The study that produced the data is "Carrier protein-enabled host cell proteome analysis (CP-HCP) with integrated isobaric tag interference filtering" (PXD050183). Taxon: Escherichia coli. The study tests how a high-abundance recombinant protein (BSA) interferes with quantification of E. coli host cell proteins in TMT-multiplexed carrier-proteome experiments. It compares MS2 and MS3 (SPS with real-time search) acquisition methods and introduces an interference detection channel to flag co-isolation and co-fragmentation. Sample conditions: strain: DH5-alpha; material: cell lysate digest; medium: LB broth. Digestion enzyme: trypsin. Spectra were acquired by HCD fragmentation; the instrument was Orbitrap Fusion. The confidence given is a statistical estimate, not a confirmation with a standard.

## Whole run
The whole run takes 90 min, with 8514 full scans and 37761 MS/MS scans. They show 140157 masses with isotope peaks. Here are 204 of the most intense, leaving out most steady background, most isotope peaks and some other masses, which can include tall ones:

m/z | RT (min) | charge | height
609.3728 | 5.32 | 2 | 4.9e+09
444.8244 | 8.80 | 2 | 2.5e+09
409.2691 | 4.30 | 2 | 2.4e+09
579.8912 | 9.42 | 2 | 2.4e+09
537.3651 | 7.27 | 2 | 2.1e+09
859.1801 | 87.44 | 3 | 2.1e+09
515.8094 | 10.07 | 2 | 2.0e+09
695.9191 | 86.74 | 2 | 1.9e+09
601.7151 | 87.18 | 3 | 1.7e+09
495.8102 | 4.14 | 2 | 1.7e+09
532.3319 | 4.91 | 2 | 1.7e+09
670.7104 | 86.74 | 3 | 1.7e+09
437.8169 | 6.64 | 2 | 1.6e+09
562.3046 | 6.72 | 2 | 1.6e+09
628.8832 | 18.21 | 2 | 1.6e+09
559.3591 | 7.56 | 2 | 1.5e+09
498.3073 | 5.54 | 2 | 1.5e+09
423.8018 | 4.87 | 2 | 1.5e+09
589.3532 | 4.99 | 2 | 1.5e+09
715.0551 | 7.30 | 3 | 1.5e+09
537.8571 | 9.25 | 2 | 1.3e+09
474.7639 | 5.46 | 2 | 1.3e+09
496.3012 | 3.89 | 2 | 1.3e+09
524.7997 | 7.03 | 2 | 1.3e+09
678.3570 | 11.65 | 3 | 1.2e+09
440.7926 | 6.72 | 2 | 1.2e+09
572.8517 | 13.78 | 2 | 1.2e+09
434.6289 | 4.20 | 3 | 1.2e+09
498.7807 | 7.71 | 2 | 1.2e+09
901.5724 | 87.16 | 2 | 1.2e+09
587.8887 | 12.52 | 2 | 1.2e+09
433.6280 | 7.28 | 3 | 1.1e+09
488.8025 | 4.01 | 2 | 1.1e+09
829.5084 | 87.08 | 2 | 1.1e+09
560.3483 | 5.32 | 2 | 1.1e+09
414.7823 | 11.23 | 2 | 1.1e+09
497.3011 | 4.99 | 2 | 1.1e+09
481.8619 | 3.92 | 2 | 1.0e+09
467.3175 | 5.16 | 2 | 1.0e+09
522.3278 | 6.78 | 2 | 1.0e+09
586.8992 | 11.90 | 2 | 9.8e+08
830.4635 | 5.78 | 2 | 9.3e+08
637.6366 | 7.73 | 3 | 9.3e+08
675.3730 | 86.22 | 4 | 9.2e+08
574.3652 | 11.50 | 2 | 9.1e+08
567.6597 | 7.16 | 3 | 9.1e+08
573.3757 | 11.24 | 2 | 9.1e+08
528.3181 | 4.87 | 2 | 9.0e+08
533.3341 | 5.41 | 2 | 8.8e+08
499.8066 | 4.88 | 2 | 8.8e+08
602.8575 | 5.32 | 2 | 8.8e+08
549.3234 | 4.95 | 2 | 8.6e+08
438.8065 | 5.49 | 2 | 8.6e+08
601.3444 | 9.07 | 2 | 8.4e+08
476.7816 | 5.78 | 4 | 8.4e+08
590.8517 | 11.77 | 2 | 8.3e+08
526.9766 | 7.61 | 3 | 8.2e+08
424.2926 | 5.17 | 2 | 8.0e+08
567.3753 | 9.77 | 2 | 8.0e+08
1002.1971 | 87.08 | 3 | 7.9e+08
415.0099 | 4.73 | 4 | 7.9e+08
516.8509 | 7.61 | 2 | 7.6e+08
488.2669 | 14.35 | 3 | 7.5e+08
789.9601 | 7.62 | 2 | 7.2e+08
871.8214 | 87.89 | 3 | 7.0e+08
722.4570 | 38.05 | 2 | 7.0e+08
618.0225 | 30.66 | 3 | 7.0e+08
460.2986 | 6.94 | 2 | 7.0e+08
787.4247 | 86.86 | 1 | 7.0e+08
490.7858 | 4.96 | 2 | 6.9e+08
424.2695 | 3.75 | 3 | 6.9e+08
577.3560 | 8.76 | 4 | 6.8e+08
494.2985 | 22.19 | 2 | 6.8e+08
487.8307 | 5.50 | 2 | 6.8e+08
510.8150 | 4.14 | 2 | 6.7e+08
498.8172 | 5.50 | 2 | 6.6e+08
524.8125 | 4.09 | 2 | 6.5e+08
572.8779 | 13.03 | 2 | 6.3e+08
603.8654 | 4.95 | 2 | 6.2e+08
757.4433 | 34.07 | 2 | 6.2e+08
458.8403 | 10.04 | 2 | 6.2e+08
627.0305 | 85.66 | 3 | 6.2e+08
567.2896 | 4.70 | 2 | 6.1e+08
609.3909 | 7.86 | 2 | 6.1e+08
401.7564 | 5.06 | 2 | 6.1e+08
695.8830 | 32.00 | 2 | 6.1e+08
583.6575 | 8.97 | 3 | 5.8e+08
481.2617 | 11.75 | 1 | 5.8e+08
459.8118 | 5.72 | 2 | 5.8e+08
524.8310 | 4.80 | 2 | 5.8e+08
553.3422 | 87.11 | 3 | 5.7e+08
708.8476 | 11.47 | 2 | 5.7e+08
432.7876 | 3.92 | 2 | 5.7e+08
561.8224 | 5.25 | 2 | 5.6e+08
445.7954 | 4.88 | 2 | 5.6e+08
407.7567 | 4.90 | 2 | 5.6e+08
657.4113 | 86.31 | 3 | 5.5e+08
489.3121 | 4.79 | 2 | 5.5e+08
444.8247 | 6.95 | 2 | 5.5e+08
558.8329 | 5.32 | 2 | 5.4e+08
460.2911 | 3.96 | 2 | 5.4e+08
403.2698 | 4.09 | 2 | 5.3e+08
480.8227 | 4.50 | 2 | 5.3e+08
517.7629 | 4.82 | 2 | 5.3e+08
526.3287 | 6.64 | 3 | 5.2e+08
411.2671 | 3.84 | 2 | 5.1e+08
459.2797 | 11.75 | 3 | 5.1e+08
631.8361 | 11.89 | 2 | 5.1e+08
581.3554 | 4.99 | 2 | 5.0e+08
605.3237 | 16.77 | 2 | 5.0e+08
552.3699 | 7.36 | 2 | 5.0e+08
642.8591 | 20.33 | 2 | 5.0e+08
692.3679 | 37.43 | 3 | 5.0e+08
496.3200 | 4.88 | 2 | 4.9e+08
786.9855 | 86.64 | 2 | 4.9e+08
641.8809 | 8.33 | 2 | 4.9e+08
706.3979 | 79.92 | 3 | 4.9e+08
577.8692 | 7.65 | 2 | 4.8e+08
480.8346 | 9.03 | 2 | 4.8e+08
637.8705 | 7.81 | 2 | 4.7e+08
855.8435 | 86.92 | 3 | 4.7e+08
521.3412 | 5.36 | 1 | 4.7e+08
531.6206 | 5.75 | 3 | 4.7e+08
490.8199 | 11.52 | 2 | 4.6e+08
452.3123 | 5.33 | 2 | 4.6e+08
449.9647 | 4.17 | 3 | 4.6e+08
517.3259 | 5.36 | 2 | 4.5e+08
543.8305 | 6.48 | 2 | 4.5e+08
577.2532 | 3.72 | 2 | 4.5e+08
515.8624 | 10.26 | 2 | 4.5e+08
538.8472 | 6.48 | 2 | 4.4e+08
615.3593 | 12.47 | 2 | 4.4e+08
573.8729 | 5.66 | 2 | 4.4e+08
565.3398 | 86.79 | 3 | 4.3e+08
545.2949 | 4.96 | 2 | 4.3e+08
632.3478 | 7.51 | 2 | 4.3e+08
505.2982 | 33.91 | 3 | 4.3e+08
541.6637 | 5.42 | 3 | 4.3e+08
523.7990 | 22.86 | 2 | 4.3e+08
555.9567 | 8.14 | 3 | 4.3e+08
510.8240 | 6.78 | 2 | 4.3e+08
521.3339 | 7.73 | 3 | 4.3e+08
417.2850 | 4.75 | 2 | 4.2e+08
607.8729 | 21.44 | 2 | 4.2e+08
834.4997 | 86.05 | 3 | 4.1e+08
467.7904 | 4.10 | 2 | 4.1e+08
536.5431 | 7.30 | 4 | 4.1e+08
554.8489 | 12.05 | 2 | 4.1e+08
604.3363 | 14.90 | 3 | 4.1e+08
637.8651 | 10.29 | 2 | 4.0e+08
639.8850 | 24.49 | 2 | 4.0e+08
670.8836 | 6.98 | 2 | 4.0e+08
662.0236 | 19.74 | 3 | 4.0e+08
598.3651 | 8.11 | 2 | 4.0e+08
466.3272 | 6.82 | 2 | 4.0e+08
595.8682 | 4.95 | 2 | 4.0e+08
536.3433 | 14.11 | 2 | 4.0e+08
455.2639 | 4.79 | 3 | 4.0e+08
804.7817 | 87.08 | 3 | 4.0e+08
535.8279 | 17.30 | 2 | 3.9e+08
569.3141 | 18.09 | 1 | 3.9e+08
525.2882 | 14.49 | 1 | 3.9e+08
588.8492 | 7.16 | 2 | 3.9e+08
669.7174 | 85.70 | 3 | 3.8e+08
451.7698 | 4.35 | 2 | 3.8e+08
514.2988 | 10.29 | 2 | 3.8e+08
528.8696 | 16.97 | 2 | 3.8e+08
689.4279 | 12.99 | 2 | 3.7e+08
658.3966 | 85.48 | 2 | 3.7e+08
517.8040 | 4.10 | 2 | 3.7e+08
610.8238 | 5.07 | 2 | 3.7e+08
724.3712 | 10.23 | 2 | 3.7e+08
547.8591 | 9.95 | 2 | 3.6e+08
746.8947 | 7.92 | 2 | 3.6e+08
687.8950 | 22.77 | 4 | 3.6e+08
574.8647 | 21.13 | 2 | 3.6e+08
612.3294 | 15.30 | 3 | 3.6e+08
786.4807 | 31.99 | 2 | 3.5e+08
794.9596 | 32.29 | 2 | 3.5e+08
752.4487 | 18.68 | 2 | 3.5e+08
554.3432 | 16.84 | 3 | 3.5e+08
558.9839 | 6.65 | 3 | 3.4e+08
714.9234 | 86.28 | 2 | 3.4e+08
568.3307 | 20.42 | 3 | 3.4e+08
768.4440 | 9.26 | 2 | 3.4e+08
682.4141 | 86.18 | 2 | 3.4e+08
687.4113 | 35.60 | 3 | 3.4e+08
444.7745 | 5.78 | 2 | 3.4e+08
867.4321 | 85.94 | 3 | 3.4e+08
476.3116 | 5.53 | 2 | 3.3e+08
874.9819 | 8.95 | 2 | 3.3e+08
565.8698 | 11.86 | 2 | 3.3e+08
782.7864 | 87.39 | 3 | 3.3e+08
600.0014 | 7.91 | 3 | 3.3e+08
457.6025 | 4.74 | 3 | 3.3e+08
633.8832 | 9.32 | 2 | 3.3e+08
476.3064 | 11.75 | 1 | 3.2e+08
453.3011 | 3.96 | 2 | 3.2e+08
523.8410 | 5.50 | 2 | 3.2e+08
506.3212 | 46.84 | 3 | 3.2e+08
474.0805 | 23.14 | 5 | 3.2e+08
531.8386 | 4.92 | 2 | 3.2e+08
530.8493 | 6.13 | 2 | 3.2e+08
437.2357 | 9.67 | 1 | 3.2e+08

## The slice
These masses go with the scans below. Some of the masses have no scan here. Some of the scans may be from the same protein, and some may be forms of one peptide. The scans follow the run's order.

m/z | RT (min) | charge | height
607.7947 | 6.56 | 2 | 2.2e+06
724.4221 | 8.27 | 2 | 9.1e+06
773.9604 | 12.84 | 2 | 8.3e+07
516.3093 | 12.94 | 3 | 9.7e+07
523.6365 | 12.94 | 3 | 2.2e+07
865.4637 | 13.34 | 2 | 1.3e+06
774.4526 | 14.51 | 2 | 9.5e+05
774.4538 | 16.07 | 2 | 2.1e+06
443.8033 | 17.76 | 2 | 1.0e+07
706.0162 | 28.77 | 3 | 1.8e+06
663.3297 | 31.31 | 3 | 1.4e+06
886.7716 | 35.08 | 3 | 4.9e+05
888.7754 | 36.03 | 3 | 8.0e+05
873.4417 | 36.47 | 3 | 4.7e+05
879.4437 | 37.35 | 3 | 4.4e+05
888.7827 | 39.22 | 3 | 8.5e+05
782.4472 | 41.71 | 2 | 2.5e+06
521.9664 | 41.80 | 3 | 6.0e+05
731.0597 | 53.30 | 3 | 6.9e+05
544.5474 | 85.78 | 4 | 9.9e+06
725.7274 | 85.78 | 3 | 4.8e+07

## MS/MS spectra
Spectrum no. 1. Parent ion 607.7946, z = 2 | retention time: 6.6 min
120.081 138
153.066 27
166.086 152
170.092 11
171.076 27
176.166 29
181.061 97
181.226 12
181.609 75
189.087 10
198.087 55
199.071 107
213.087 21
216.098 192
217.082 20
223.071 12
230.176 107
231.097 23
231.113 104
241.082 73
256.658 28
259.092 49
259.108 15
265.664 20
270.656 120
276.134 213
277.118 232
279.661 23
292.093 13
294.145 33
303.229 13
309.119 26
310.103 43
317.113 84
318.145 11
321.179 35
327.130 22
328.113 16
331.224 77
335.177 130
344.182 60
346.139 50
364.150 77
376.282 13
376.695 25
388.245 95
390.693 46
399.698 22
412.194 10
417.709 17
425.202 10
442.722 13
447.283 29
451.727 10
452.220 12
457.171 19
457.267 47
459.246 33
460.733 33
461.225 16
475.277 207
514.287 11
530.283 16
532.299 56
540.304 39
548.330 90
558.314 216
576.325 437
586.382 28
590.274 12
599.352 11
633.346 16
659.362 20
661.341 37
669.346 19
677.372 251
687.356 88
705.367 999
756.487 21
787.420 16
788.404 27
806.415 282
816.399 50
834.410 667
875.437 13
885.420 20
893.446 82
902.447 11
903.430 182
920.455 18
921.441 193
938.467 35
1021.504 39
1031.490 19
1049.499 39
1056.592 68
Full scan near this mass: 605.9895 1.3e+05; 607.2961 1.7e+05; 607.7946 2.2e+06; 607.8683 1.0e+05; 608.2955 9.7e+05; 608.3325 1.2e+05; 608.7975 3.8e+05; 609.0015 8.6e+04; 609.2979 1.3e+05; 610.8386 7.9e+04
Peak identities: 166.086 -> y1; 294.145 -> y2; 331.224 -> b1; 388.245 -> b2; 475.277 -> b3; 576.325 -> b4; 705.367 -> b5; 834.410 -> b6; 921.441 -> b7; 1049.499 -> b8; 276.134 -> y2-H2O; 277.118 -> y2-NH3; 364.150 -> y3-NH3; 457.267 -> b3-H2O; 558.314 -> b4-H2O; 687.356 -> b5-H2O; 816.399 -> b6-H2O; 903.430 -> b7-H2O; 1031.490 -> b8-H2O; 303.229 -> a1; 447.283 -> a3; 548.330 -> a4; 677.372 -> a5; 806.415 -> a6; 893.446 -> a7; 1021.504 -> a8; 171.076 -> internal ST-H2O; 189.087 -> internal ST; 198.087 -> internal SQ-H2O; 199.071 -> internal ES-H2O; 213.087 -> internal TE-H2O; 216.098 -> internal SQ; 217.082 -> internal ES; 231.097 -> internal TE; 241.082 -> internal EE-H2O; 259.092 -> internal EE; 120.081 -> immonium F
Rank 1: [TMT6plex]-TGSTEESQF
Probability: 0.99
Source protein: Isocitrate lyase (aceA, P0A9G6)

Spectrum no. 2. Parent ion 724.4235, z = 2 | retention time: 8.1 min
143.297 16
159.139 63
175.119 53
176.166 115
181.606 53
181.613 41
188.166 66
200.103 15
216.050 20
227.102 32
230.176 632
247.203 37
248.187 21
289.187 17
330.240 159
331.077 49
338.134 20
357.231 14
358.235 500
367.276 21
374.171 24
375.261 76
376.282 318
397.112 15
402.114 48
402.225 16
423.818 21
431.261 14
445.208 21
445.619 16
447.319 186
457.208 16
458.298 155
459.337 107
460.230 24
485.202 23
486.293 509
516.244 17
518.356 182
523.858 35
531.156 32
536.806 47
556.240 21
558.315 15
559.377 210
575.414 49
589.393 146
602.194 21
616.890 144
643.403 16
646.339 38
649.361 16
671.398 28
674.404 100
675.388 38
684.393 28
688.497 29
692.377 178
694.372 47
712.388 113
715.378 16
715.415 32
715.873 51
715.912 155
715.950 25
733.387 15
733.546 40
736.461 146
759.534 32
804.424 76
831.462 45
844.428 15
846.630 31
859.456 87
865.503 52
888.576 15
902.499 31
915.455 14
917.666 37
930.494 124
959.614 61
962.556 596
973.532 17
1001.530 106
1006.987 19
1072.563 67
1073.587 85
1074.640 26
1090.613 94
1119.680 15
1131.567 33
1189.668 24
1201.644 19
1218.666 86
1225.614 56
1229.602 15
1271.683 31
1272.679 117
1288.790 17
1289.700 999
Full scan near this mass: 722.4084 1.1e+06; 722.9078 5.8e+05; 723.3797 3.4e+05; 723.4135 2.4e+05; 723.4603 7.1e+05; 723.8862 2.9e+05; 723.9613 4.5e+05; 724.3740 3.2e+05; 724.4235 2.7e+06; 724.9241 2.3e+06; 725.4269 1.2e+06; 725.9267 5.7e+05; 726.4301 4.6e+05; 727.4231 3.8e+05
Peak identities: 376.282 -> y1; 447.319 -> y2; 518.356 -> y3; 589.393 -> y4; 736.461 -> y5; 865.503 -> y6; 962.556 -> y7; 1090.613 -> y8; 358.235 -> b1; 486.293 -> b2; 712.388 -> b4; 859.456 -> b5; 930.494 -> b6; 1001.530 -> b7; 1072.563 -> b8; 1073.587 -> y8-NH3; 536.806 -> y8-H2O²⁺; 694.372 -> b4-H2O; 330.240 -> a1; 458.298 -> a2; 684.393 -> a4; 831.462 -> a5; 902.499 -> a6; 973.532 -> a7; 715.415 -> parent-H2O²⁺; 715.912 -> parent-NH3²⁺; 227.102 -> internal PE; 374.171 -> internal PEF
Rank 1: [TMT6plex]-QQPEFAAAK[TMT6plex]
Probability: 0.99
Source protein: Isocitrate lyase (aceA, P0A9G6)

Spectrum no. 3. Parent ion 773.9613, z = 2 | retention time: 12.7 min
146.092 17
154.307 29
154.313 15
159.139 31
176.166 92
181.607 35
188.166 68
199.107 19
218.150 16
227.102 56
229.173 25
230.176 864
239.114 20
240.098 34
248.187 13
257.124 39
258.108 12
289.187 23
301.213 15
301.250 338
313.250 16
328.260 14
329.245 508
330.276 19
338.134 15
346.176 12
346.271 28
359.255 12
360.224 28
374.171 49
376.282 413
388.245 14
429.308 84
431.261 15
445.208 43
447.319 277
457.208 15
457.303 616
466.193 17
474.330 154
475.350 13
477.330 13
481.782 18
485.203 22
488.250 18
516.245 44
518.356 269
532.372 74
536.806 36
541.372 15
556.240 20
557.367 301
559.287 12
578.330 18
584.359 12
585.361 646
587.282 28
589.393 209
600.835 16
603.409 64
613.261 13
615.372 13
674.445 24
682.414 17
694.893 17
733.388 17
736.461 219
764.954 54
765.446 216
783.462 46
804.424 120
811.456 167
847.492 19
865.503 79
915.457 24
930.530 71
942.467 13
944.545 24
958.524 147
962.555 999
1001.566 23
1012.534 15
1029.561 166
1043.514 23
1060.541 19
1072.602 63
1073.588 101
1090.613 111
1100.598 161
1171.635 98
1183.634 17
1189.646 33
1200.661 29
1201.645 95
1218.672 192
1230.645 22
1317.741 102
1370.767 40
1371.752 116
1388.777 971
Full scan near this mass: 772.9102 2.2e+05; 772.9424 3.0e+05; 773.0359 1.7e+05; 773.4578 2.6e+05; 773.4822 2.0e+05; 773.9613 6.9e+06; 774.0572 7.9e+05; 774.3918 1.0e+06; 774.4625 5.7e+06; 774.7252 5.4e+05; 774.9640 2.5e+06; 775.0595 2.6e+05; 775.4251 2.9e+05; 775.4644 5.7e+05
Compared with scan 2, the neutral mass is about 99.08 Da heavier. The peaks in common include scan 2's y1, y2, y3, y4, y5, y6, y7 and y8. Moved by the same mass: scan 2's b1 to 457.303 (b2 here), b2 to 585.361 (b3 here), b4 to 811.456 (b5 here), b5 to 958.524 (b6 here), b6 to 1029.561 (b7 here).
Peak identities: 376.282 -> y1; 447.319 -> y2; 518.356 -> y3; 589.393 -> y4; 736.461 -> y5; 865.503 -> y6; 962.555 -> y7; 481.782 -> y7²⁺; 1090.613 -> y8; 1218.672 -> y9; 329.245 -> b1; 457.303 -> b2; 585.361 -> b3; 682.414 -> b4; 811.456 -> b5; 958.524 -> b6; 1029.561 -> b7; 1100.598 -> b8; 1171.635 -> b9; 359.255 -> y1-NH3; 360.224 -> y5-NH3²⁺; 847.492 -> y6-H2O; 944.545 -> y7-H2O; 1072.602 -> y8-H2O; 1073.588 -> y8-NH3; 536.806 -> y8-H2O²⁺; 1200.661 -> y9-H2O; 1201.645 -> y9-NH3; 600.835 -> y9-H2O²⁺; 1012.534 -> b7-NH3; 301.250 -> a1; 429.308 -> a2; 557.367 -> a3; 783.462 -> a5; 930.530 -> a6; 1001.566 -> a7; 764.954 -> parent-H2O²⁺; 765.446 -> parent-NH3²⁺; 199.107 -> internal PE-CO; 227.102 -> internal PE; 257.124 -> internal QQ; 374.171 -> internal PEF; 445.208 -> internal PEFA; 516.245 -> internal PEFAA; 587.282 -> internal PEFAAA
Rank 1: [TMT6plex]-VQQPEFAAAK[TMT6plex]
Probability: 0.99
Source protein: Isocitrate lyase (aceA, P0A9G6)

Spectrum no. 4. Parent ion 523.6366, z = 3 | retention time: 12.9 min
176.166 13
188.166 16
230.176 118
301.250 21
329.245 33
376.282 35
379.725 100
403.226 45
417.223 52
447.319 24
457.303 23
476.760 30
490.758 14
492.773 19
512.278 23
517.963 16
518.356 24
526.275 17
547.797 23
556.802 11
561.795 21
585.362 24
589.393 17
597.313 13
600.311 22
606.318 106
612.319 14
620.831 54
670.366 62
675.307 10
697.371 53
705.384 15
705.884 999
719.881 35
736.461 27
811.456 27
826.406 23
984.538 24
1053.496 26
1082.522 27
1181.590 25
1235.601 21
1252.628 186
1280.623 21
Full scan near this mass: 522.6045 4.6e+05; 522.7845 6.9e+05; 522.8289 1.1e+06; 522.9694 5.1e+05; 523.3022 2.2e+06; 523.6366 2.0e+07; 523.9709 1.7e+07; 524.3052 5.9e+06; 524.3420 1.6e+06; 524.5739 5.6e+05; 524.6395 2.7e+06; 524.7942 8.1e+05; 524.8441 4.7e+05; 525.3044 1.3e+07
Peak identities: 376.282 -> y1; 447.319 -> y2; 518.356 -> y3; 589.393 -> y4; 736.461 -> y5; 984.538 -> y7; 492.773 -> y7²⁺; 556.802 -> y8²⁺; 620.831 -> y9²⁺; 329.245 -> b1; 457.303 -> b2; 585.362 -> b3; 547.797 -> y8-H2O²⁺; 612.319 -> y9-NH3²⁺; 301.250 -> a1; 517.963 -> parent-NH3³⁺
Rank 1: [TMT6plex]-VQQPEFAAAK[TMT6plex] with a sodium ion in place of a proton (+21.982 Da); the site is not settled
Probability: 0.40
Source protein: Isocitrate lyase (aceA, P0A9G6), if the peptide is right

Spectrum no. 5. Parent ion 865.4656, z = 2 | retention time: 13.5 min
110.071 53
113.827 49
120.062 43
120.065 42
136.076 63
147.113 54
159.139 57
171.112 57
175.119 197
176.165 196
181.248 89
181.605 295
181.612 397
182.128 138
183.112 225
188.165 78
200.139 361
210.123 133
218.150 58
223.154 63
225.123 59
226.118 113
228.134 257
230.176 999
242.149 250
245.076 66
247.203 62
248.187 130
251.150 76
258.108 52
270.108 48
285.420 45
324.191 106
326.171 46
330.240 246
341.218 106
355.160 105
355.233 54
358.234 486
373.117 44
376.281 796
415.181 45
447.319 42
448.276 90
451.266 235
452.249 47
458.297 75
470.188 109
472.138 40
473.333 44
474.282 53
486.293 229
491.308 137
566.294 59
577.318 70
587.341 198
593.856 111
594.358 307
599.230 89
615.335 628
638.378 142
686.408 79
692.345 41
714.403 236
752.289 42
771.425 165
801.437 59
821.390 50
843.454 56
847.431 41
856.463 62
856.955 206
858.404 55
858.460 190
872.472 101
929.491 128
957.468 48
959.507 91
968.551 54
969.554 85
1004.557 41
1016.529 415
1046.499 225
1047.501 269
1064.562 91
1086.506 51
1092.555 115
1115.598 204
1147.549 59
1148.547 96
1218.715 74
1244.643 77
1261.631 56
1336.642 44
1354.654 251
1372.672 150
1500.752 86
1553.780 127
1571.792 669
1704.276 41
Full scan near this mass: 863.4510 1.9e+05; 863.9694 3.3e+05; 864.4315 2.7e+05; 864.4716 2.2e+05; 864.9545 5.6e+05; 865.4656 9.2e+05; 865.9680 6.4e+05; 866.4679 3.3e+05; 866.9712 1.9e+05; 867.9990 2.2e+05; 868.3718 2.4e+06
Peak identities: 376.281 -> y1; 491.308 -> y2; 638.378 -> y3; 801.437 -> y4; 858.460 -> y5; 959.507 -> y6; 1016.529 -> y7; 1115.598 -> y8; 1244.643 -> y9; 358.234 -> b1; 486.293 -> b2; 615.335 -> b3; 714.403 -> b4; 771.425 -> b5; 872.472 -> b6; 929.491 -> b7; 1092.555 -> b8; 1354.654 -> b10; 474.282 -> y2-NH3; 1336.642 -> b10-H2O; 330.240 -> a1; 458.297 -> a2; 587.341 -> a3; 686.408 -> a4; 1064.562 -> a8; 856.463 -> parent-H2O²⁺; 856.955 -> parent-NH3²⁺; 136.076 -> immonium Y
Rank 1: [TMT6plex]-QQEVGTGYFDK[TMT6plex]
Probability: 0.99
Source protein: Isocitrate lyase (aceA, P0A9G6)

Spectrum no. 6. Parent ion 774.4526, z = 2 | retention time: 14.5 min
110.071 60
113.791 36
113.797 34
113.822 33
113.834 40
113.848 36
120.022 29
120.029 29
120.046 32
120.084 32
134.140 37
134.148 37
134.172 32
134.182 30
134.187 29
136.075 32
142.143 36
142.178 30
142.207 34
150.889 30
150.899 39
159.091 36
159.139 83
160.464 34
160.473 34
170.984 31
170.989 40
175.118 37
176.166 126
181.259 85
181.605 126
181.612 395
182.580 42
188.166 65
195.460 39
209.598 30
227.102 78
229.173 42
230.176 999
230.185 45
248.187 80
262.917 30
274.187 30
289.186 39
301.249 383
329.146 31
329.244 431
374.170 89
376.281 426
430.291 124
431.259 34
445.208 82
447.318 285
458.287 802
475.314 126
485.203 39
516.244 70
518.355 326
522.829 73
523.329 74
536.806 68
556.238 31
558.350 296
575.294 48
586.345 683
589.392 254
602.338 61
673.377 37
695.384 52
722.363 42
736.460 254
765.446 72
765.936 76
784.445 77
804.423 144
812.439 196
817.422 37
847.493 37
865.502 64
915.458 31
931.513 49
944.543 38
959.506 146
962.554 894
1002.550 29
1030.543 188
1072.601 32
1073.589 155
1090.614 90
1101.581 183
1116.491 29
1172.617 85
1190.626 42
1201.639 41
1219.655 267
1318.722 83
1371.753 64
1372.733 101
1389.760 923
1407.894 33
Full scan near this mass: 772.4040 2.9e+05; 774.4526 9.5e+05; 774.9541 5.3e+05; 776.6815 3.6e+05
Against scan 3, the neutral mass is about 0.98 Da heavier. Recurring here: scan 3's y1, y2, y3, y4, y5, y6, y7 and y8. Moved by the same mass: that scan's b2 to 458.287, b3 to 586.345, b5 to 812.439, b6 to 959.506, b7 to 1030.543.
Peak identities: 376.281 -> y1; 447.318 -> y2; 518.355 -> y3; 589.392 -> y4; 736.460 -> y5; 865.502 -> y6; 962.554 -> y7; 1090.614 -> y8; 1219.655 -> y9; 329.244 -> b1; 458.287 -> b2; 586.345 -> b3; 812.439 -> b5; 959.506 -> b6; 1030.543 -> b7; 1101.581 -> b8; 1172.617 -> b9; 847.493 -> y6-H2O; 944.543 -> y7-H2O; 1072.601 -> y8-H2O; 1073.589 -> y8-NH3; 536.806 -> y8-H2O²⁺; 1201.639 -> y9-H2O; 301.249 -> a1; 430.291 -> a2; 558.350 -> a3; 784.445 -> a5; 931.513 -> a6; 1002.550 -> a7; 765.446 -> parent-H2O²⁺; 765.936 -> parent-NH3²⁺; 227.102 -> internal PE; 445.208 -> internal PEFA; 120.084 -> immonium F
Rank 1: [TMT6plex]-VQ[Deamidated]QPEFAAAK[TMT6plex]
Probability: 0.99
Source protein: Isocitrate lyase (aceA, P0A9G6)

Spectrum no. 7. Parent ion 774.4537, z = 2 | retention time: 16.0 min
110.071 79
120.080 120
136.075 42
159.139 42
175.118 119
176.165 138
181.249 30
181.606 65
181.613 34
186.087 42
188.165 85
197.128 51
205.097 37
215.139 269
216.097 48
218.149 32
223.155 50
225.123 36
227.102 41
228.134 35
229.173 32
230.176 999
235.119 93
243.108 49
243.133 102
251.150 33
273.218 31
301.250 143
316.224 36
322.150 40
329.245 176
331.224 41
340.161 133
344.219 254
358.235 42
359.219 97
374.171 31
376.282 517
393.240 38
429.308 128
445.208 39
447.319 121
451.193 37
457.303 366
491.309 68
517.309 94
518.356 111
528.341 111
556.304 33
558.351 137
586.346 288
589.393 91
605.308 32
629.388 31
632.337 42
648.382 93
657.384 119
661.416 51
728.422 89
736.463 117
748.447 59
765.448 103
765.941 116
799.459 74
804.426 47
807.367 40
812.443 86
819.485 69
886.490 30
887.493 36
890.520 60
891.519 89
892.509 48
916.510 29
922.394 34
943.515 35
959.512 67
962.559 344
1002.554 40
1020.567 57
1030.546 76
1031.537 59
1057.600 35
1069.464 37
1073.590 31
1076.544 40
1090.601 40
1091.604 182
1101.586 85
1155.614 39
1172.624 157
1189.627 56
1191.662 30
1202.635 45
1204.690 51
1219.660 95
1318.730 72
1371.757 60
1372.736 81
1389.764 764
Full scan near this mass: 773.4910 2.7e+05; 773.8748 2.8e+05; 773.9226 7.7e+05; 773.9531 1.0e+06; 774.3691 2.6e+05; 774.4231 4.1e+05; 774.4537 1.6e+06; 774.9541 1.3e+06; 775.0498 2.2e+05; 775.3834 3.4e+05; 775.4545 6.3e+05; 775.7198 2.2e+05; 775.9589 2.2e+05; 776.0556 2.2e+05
Same precursor as scan 6, but 2 min later. A modification may sit on another residue here, which would move the fragments between the two sites. The peaks in common include scan 6's b9, y1, y2, y3, y4, y5, y7 and y9.
Peak identities: 376.282 -> y1; 447.319 -> y2; 518.356 -> y3; 589.393 -> y4; 736.463 -> y5; 962.559 -> y7; 1091.604 -> y8; 1219.660 -> y9; 329.245 -> b1; 457.303 -> b2; 586.346 -> b3; 812.443 -> b5; 959.512 -> b6; 1030.546 -> b7; 1101.586 -> b8; 1172.624 -> b9; 1073.590 -> y8-H2O; 1202.635 -> y9-NH3; 1155.614 -> b9-NH3; 301.250 -> a1; 429.308 -> a2; 558.351 -> a3; 1002.554 -> a7; 765.448 -> parent-H2O²⁺; 765.941 -> parent-NH3²⁺; 120.080 -> immonium F
Rank 1: [TMT6plex]-VQQ[Deamidated]PEFAAAK[TMT6plex]
Probability: 0.99
Source protein: Isocitrate lyase (aceA, P0A9G6)

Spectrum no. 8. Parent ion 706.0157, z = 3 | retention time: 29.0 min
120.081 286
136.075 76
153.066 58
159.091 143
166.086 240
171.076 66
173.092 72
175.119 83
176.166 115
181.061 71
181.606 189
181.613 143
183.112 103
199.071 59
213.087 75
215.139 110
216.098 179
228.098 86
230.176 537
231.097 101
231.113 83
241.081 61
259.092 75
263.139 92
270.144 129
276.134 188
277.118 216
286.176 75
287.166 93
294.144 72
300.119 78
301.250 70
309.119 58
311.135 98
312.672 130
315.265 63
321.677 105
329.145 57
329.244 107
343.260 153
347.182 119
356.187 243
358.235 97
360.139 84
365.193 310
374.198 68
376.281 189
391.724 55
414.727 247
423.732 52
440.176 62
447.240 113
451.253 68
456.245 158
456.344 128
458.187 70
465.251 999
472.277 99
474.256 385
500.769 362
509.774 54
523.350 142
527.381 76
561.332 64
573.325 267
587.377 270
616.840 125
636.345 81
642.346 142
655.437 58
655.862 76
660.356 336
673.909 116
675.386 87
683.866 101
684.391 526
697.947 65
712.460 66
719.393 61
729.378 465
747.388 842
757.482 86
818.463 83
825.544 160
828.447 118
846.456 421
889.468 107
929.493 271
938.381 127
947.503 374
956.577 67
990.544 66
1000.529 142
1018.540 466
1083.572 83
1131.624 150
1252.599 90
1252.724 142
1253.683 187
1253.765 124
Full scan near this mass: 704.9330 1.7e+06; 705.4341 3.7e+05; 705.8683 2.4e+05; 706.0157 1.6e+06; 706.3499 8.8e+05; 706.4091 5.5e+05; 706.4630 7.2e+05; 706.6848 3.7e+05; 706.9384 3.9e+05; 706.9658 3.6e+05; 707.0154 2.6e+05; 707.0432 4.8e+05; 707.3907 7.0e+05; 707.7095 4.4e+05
Peak identities: 166.086 -> y1; 294.144 -> y2; 358.235 -> b1; 472.277 -> b3; 573.325 -> b4; 660.356 -> b5; 747.388 -> b6; 846.456 -> b7; 947.503 -> b8; 1018.540 -> b9; 1131.624 -> b10; 276.134 -> y2-H2O; 277.118 -> y2-NH3; 642.346 -> b5-H2O; 729.378 -> b6-H2O; 828.447 -> b7-H2O; 929.493 -> b8-H2O; 1000.529 -> b9-H2O; 719.393 -> a6; 818.463 -> a7; 990.544 -> a9; 216.098 -> internal GGT; 286.176 -> internal TAL; 360.139 -> internal TEE; 120.081 -> immonium F
Rank 1: [TMT6plex]-QGGTSSVTALTGSTEESQF
Probability: 0.99
Source protein: Isocitrate lyase (aceA, P0A9G6)

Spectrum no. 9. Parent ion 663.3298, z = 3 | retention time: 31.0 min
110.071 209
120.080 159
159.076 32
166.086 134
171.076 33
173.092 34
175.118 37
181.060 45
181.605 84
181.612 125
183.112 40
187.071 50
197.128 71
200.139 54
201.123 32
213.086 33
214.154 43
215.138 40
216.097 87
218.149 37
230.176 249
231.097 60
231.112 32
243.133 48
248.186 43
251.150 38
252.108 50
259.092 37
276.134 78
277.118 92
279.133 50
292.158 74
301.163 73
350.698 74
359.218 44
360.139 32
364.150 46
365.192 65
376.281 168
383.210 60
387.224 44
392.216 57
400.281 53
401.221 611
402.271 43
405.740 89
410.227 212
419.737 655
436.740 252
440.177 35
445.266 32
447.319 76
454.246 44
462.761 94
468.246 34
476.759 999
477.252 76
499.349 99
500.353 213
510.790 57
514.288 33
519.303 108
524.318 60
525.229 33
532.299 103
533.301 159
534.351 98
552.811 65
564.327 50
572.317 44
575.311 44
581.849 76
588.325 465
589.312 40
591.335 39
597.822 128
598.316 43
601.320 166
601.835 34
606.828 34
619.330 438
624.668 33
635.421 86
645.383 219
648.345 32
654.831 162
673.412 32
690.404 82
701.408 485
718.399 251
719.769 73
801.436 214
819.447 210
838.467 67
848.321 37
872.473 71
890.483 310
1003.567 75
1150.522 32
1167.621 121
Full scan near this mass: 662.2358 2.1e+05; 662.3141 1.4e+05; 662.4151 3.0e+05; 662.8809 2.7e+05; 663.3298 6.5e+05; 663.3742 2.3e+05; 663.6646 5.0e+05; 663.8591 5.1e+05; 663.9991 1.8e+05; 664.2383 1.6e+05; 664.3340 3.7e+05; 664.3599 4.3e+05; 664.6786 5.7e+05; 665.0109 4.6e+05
Relative to scan 8, the neutral mass is about 128.06 Da lighter. Recurring here: that scan's y1. Shifted by that mass: scan 8's b4 to 445.266 (b3 here), b5 to 532.299 (b4 here), b6 to 619.330 (b5 here), b7 to 718.399 (b6 here), b8 to 819.447 (b7 here).
Peak identities: 166.086 -> y1; 445.266 -> b3; 532.299 -> b4; 619.330 -> b5; 718.399 -> b6; 819.447 -> b7; 890.483 -> b8; 1003.567 -> b9; 276.134 -> y2-H2O; 277.118 -> y2-NH3; 364.150 -> y3-NH3; 514.288 -> b4-H2O; 601.320 -> b5-H2O; 801.436 -> b7-H2O; 872.473 -> b8-H2O; 591.335 -> a5; 690.404 -> a6; 387.224 -> internal TALT; 120.080 -> immonium F
Rank 1: [TMT6plex]-GGTSSVTALTGSTEESQF
Probability: 0.90
Source protein: Isocitrate lyase (aceA, P0A9G6)

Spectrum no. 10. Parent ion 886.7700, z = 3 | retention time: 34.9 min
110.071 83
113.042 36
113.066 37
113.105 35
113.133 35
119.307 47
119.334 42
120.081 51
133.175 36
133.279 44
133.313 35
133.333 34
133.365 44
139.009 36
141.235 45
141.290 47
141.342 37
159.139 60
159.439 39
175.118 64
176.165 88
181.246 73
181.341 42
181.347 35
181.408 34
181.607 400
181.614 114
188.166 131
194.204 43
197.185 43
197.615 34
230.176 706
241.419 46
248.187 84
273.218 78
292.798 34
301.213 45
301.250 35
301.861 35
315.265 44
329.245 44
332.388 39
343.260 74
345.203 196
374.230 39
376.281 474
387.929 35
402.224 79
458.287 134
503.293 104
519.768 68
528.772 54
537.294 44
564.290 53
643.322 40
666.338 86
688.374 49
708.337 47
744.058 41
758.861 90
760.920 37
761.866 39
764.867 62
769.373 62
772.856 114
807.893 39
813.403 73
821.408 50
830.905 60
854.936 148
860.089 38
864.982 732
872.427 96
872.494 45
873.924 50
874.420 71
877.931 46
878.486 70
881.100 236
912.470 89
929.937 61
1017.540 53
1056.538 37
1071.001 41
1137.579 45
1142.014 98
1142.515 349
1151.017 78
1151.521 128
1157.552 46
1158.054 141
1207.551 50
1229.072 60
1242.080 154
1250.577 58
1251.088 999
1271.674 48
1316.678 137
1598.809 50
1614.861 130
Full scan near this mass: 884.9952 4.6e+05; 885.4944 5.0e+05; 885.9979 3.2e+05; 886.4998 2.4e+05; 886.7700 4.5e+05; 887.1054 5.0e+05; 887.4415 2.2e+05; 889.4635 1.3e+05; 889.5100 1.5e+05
Peak identities: no ion series assigned
Rank 1: no confident match

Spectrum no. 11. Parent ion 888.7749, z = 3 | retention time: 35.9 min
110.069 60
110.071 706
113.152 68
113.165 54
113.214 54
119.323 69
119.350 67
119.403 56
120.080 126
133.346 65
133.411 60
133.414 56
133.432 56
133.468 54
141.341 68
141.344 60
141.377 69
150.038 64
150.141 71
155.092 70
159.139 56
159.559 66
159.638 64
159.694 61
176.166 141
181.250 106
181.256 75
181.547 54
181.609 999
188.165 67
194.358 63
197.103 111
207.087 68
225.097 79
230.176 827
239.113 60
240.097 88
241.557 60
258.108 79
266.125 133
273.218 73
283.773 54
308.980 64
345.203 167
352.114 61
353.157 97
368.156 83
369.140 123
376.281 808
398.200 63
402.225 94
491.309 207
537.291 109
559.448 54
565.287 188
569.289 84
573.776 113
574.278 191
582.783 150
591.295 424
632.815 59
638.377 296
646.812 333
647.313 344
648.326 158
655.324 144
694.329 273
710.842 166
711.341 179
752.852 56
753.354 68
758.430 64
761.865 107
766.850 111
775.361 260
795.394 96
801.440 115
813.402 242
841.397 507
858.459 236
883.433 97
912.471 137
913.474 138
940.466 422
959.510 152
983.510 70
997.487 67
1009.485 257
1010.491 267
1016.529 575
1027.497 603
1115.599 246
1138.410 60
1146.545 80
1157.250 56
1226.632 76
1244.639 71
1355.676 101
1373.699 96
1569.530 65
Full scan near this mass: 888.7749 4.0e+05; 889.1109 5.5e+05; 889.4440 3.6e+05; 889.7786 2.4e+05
Against scan 5, the neutral mass is about 934.39 Da heavier. Shared peaks include scan 5's y2, y3, y4, y5, y6, y7, y8 and y9.
Peak identities: 376.281 -> y1; 491.309 -> y2; 638.377 -> y3; 801.440 -> y4; 858.459 -> y5; 959.510 -> y6; 1016.529 -> y7; 1115.599 -> y8; 1244.639 -> y9; 912.471 -> y14²⁺; 345.203 -> b1; 402.225 -> b2; 565.287 -> b3; 694.329 -> b4; 841.397 -> b5; 940.466 -> b6; 1027.497 -> b7; 582.783 -> b8²⁺; 646.812 -> b9²⁺; 710.842 -> b10²⁺; 775.361 -> b11²⁺; 1226.632 -> y9-H2O; 1355.676 -> y10-NH3; 1009.485 -> b7-H2O; 1146.545 -> b8-H2O; 573.776 -> b8-H2O²⁺; 766.850 -> b11-NH3²⁺; 537.291 -> a3; 813.402 -> a5; 197.103 -> internal SH-CO; 207.087 -> internal SH-H2O; 225.097 -> internal SH; 240.097 -> internal QE-H2O; 258.108 -> internal QE; 266.125 -> internal HQ; 353.157 -> internal SHQ; 110.071 -> immonium H; 120.080 -> immonium F; 647.313 -> b9²⁺ M+1; 711.341 -> b10²⁺ M+1; 1010.491 -> b7-H2O M+1
Rank 1: [TMT6plex]-DGYT[Formyl]FVSHQQEVGTGYFDK[TMT6plex]
Probability: 0.65
Could also be: [TMT6plex]-DGYTFVS[Formyl]HQQEVGTGYFDK[TMT6plex] [0.20]
Too few site-determining ions to place the modification firmly.
Source protein: Isocitrate lyase (aceA, P0A9G6)

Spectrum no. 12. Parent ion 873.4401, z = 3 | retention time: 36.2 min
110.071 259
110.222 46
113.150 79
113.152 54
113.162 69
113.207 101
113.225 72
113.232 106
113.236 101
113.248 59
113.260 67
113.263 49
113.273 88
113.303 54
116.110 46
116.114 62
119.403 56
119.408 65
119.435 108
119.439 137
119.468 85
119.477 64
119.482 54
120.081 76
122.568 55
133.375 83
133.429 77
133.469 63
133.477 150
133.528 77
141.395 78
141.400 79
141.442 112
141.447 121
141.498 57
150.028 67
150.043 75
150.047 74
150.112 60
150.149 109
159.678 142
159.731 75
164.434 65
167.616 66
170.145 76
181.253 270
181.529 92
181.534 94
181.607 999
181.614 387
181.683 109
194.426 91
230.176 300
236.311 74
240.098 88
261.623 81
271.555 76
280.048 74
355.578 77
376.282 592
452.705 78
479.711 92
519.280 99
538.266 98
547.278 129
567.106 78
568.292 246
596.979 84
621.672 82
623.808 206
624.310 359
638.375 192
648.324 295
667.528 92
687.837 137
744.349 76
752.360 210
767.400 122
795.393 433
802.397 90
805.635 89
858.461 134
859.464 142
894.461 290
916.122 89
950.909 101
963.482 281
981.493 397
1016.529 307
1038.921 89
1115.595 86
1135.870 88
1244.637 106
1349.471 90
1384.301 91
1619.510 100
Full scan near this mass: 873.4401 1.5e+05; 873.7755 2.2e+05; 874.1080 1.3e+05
Relative to scan 5, the neutral mass is about 888.38 Da heavier. The peaks in common include scan 5's y1, y3, y5, y7, y8 and y9.
Peak identities: 376.282 -> y1; 638.375 -> y3; 858.461 -> y5; 1016.529 -> y7; 1115.595 -> y8; 1244.637 -> y9; 547.278 -> b3; 648.324 -> b4; 795.393 -> b5; 894.461 -> b6; 981.493 -> b7; 623.808 -> b9²⁺; 687.837 -> b10²⁺; 752.360 -> b11²⁺; 963.482 -> b7-H2O; 519.280 -> a3; 767.400 -> a5; 110.071 -> immonium H; 120.081 -> immonium F; 859.464 -> y5 M+1
Rank 1: [TMT6plex]-D[Dehydrated]GYTFVSHQQEVGTGYFDK[TMT6plex]
Probability: 0.85
Source protein: Isocitrate lyase (aceA, P0A9G6)

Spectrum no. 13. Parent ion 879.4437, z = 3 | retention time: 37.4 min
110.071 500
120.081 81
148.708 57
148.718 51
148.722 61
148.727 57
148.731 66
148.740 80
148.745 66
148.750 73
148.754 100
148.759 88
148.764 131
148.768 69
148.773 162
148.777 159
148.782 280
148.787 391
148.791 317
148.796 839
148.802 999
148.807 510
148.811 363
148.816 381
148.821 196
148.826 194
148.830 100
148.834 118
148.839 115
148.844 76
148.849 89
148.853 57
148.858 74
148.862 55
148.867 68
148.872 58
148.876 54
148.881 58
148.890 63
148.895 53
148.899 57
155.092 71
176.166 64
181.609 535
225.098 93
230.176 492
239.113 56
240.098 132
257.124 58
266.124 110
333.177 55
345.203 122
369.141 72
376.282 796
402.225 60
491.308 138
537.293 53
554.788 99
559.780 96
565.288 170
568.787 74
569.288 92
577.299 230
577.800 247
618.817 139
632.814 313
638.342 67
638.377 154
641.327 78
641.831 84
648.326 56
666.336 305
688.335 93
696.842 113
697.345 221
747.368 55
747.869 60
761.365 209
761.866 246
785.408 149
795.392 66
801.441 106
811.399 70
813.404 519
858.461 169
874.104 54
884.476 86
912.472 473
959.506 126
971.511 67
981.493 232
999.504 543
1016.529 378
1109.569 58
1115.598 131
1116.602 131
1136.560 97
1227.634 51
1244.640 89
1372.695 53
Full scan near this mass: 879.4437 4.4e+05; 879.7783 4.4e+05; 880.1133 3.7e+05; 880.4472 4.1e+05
Against scan 12, this peptide measures about 18.01 Da heavier. Shared peaks include scan 12's y1, y3, y5, y7, y8 and y9. Shifted by that mass: scan 12's b3 to 565.288, b4 to 666.336, b5 to 813.404, b6 to 912.472, b7 to 999.504.
Peak identities: 376.282 -> y1; 491.308 -> y2; 638.377 -> y3; 801.441 -> y4; 858.461 -> y5; 959.506 -> y6; 1016.529 -> y7; 1115.598 -> y8; 1244.640 -> y9; 1372.695 -> y10; 345.203 -> b1; 402.225 -> b2; 565.288 -> b3; 666.336 -> b4; 813.404 -> b5; 912.472 -> b6; 999.504 -> b7; 1136.560 -> b8; 568.787 -> b8²⁺; 632.814 -> b9²⁺; 696.842 -> b10²⁺; 761.365 -> b11²⁺; 1227.634 -> y9-NH3; 648.326 -> b4-H2O; 795.392 -> b5-H2O; 981.493 -> b7-H2O; 559.780 -> b8-H2O²⁺; 688.335 -> b10-NH3²⁺; 537.293 -> a3; 638.342 -> a4; 785.408 -> a5; 884.476 -> a6; 971.511 -> a7; 110.071 -> immonium H; 120.081 -> immonium F; 569.288 -> b8²⁺ M+1; 761.866 -> b11²⁺ M+1; 1116.602 -> y8 M+1
Rank 1: [TMT6plex]-DGYTFVSHQQEVGTGYFDK[TMT6plex]
Probability: 0.99
Source protein: Isocitrate lyase (aceA, P0A9G6)

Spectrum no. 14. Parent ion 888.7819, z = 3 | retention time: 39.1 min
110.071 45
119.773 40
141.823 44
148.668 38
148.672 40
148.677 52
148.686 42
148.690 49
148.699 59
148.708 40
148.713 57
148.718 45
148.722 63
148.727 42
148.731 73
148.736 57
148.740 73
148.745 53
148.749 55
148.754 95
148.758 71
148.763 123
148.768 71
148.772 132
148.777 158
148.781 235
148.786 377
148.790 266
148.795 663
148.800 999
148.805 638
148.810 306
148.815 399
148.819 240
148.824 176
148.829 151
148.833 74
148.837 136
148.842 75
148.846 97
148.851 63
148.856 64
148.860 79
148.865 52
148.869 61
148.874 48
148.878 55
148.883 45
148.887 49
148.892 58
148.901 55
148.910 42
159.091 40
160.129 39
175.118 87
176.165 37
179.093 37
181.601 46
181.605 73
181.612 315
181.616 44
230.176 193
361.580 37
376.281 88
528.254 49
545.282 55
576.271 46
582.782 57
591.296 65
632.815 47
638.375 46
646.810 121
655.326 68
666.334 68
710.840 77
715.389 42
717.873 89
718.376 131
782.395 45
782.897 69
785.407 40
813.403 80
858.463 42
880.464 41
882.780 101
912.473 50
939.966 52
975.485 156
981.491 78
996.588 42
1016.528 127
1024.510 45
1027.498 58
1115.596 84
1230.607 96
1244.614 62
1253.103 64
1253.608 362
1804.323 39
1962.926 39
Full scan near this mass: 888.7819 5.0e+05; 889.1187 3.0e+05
Peak identities: 376.281 -> y1; 638.375 -> y3; 858.463 -> y5; 1016.528 -> y7; 1115.596 -> y8; 666.334 -> b4; 813.403 -> b5; 912.473 -> b6; 1027.498 -> b7; 582.782 -> b8²⁺; 646.810 -> b9²⁺; 710.840 -> b10²⁺; 785.407 -> a5; 882.780 -> parent-H2O³⁺; 110.071 -> immonium H
Rank 1: [TMT6plex]-DGYTFVS[Formyl]HQQEVGTGYFDK[TMT6plex]
Probability: 0.40
Source protein: Isocitrate lyase (aceA, P0A9G6), if the peptide is right

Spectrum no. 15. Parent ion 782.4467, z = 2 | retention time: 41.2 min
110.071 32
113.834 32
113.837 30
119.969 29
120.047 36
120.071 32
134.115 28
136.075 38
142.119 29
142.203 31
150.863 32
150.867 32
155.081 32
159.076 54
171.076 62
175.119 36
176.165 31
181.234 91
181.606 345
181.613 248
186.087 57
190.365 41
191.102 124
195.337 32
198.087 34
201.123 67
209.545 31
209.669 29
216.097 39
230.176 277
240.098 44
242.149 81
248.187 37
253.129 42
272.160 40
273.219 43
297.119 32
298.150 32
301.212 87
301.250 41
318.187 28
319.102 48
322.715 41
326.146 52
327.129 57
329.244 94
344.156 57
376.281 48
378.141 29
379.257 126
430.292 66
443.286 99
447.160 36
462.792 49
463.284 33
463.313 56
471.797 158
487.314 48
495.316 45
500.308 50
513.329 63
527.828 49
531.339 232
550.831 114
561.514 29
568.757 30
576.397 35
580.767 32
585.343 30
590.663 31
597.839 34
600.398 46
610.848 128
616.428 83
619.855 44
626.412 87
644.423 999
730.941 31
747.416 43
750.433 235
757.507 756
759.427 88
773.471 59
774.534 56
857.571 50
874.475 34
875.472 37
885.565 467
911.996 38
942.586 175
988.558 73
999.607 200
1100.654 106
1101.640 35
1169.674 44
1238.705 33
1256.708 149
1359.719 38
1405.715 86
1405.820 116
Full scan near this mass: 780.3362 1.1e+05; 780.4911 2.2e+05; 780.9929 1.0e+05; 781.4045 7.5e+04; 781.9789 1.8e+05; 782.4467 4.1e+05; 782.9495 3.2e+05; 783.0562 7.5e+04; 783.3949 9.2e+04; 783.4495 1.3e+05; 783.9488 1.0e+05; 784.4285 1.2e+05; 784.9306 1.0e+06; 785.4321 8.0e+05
Peak identities: 191.102 -> y2; 329.244 -> b1; 430.292 -> b2; 531.339 -> b3; 644.423 -> b4; 757.507 -> b5; 885.565 -> b6; 942.586 -> b7; 999.607 -> b8; 1100.654 -> b9; 272.160 -> y3-H2O; 513.329 -> b3-H2O; 626.412 -> b4-H2O; 1169.674 -> b10-H2O; 1256.708 -> b11-H2O; 301.250 -> a1; 616.428 -> a4; 857.571 -> a6; 159.076 -> internal GT; 186.087 -> internal QG; 198.087 -> internal GGT-H2O; 201.123 -> internal VT; 216.097 -> internal GGT; 242.149 -> internal IQ; 344.156 -> internal QGGT
Rank 1: [TMT6plex]-VTTIIQGGTSSVTA
Probability: 0.99
Source protein: Isocitrate lyase (aceA, P0A9G6)

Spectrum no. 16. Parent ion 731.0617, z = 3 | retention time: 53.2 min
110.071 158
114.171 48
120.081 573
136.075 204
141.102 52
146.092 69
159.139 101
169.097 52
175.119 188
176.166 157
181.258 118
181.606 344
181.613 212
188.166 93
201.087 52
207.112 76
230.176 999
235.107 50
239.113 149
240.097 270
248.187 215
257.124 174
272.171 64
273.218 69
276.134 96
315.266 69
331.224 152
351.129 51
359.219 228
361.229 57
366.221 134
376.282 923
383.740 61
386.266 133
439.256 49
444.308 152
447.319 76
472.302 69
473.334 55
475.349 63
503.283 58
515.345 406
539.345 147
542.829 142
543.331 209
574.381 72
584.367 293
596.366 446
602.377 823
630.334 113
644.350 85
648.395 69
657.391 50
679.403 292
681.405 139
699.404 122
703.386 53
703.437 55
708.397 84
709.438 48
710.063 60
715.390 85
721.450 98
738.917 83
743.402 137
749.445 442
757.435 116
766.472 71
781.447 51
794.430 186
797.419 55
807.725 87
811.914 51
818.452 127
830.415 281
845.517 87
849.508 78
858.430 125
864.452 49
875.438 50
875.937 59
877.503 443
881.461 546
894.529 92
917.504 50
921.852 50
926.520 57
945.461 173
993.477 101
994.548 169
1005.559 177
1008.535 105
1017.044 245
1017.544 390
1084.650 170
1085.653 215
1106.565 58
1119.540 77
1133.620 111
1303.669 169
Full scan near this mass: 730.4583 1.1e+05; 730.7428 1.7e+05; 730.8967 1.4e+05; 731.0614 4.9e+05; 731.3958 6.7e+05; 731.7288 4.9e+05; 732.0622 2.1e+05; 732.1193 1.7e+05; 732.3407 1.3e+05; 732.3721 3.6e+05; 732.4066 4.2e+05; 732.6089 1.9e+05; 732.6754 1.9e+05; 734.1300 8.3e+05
Peak identities: 376.282 -> y1; 539.345 -> y2; 596.366 -> y3; 743.402 -> y4; 858.430 -> y5; 945.461 -> y6; 331.224 -> b1; 444.308 -> b2; 515.345 -> b3; 602.377 -> b4; 749.445 -> b5; 877.503 -> b6; 1005.559 -> b7; 1133.620 -> b8; 679.403 -> y4-CH4SO; 794.430 -> y5-CH4SO; 881.461 -> y6-CH4SO; 994.548 -> y7-CH4SO; 830.415 -> y12-NH3²⁺; 584.367 -> b4-H2O; 574.381 -> a4; 721.450 -> a5; 849.508 -> a6; 120.081 -> immonium F; 136.075 -> immonium Y
Rank 1: [TMT6plex]-TIASFQQQLSDM[Oxidation]GYK[TMT6plex]
Probability: 0.99
Source protein: Isocitrate lyase (aceA, P0A9G6)

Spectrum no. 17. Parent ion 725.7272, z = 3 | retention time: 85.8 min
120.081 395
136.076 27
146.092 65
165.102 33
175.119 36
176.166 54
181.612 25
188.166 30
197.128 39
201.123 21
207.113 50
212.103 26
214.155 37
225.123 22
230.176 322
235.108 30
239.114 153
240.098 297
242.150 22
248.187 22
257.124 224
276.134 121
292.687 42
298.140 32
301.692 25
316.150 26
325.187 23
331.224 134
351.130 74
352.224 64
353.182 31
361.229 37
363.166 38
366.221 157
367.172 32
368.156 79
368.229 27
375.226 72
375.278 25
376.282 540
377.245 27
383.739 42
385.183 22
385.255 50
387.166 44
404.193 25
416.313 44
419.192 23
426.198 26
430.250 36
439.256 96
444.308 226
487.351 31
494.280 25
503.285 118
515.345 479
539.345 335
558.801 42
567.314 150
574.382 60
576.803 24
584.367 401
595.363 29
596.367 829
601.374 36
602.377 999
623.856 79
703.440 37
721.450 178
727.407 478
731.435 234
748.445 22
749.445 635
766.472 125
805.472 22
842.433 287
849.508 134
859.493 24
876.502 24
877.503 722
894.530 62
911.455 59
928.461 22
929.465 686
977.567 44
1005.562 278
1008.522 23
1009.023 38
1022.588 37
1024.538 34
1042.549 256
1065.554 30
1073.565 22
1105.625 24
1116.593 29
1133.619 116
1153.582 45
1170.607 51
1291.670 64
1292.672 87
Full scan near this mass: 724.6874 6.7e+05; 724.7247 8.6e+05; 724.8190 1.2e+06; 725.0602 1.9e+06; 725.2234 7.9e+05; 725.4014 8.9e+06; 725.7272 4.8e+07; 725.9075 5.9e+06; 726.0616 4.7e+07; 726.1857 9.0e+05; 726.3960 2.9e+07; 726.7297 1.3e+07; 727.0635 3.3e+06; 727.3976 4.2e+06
Against scan 16, the neutral mass is about 16.00 Da lighter. Shared peaks include scan 16's b4, b5, b6, b7, b8, y1, y2 and y3. Shifted by that mass: that scan's y4 to 727.407, y5 to 842.433, y6 to 929.465.
Peak identities: 376.282 -> y1; 539.345 -> y2; 596.367 -> y3; 727.407 -> y4; 842.433 -> y5; 929.465 -> y6; 1042.549 -> y7; 1170.607 -> y8; 331.224 -> b1; 444.308 -> b2; 515.345 -> b3; 602.377 -> b4; 749.445 -> b5; 877.503 -> b6; 1005.562 -> b7; 1133.619 -> b8; 911.455 -> y6-H2O; 1024.538 -> y7-H2O; 1153.582 -> y8-NH3; 576.803 -> y8-H2O²⁺; 584.367 -> b4-H2O; 731.435 -> b5-H2O; 859.493 -> b6-H2O; 1116.593 -> b8-NH3; 416.313 -> a2; 487.351 -> a3; 574.382 -> a4; 721.450 -> a5; 849.508 -> a6; 977.567 -> a7; 1105.625 -> a8; 201.123 -> internal LS; 207.113 -> internal SF-CO; 214.155 -> internal QL-CO; 235.108 -> internal SF; 242.150 -> internal QL; 257.124 -> internal QQ; 276.134 -> internal FQ; 298.140 -> internal LSD-H2O; 316.150 -> internal LSD; 363.166 -> internal SFQ; 385.183 -> internal QQQ; 404.193 -> internal FQQ; 120.081 -> immonium F; 136.076 -> immonium Y
Rank 1: [TMT6plex]-TIASFQQQLSDMGYK[TMT6plex]
Probability: 0.99
Source protein: Isocitrate lyase (aceA, P0A9G6)

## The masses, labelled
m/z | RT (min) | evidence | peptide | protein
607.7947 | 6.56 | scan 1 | [TMT6plex]-TGSTEESQF | aceA
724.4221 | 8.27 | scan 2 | [TMT6plex]-QQPEFAAAK[TMT6plex] | aceA
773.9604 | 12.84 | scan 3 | [TMT6plex]-VQQPEFAAAK[TMT6plex] | aceA
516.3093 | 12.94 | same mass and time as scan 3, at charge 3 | [TMT6plex]-VQQPEFAAAK[TMT6plex] | aceA
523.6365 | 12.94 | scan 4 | [TMT6plex]-VQQPEFAAAK[TMT6plex] and a sodium ion in place of a proton (+21.982 Da), position not fixed by the fragments (only a guess) | aceA, if the peptide is right
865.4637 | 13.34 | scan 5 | [TMT6plex]-QQEVGTGYFDK[TMT6plex] | aceA
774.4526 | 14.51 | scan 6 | [TMT6plex]-VQ[Deamidated]QPEFAAAK[TMT6plex] | aceA
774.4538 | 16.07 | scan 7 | [TMT6plex]-VQQ[Deamidated]PEFAAAK[TMT6plex] | aceA
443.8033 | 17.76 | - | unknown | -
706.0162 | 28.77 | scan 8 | [TMT6plex]-QGGTSSVTALTGSTEESQF | aceA
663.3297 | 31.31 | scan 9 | [TMT6plex]-GGTSSVTALTGSTEESQF | aceA
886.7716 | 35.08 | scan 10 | unknown | -
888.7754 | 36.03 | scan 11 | [TMT6plex]-DGYT[Formyl]FVSHQQEVGTGYFDK[TMT6plex] (site uncertain) | aceA
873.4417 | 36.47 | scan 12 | [TMT6plex]-D[Dehydrated]GYTFVSHQQEVGTGYFDK[TMT6plex] | aceA
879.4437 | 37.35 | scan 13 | [TMT6plex]-DGYTFVSHQQEVGTGYFDK[TMT6plex] | aceA
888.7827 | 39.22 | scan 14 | [TMT6plex]-DGYTFVS[Formyl]HQQEVGTGYFDK[TMT6plex] (only a guess) | aceA, if the peptide is right
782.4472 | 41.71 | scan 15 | [TMT6plex]-VTTIIQGGTSSVTA | aceA
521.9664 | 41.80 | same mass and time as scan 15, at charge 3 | [TMT6plex]-VTTIIQGGTSSVTA | aceA
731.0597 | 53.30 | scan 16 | [TMT6plex]-TIASFQQQLSDM[Oxidation]GYK[TMT6plex] | aceA
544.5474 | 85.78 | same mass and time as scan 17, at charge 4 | [TMT6plex]-TIASFQQQLSDMGYK[TMT6plex] | aceA
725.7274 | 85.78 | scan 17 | [TMT6plex]-TIASFQQQLSDMGYK[TMT6plex] | aceA

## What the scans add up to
- Scans 1, 2, 3, 5, 6, 7, 8, 9, 11, 12, 13, 15, 16 and 17: 9 peptides of Isocitrate lyase (aceA, P0A9G6). These scans cover residues 332-346 and 382-434 of its 434 residues. Scans 4 and 14 may belong here too.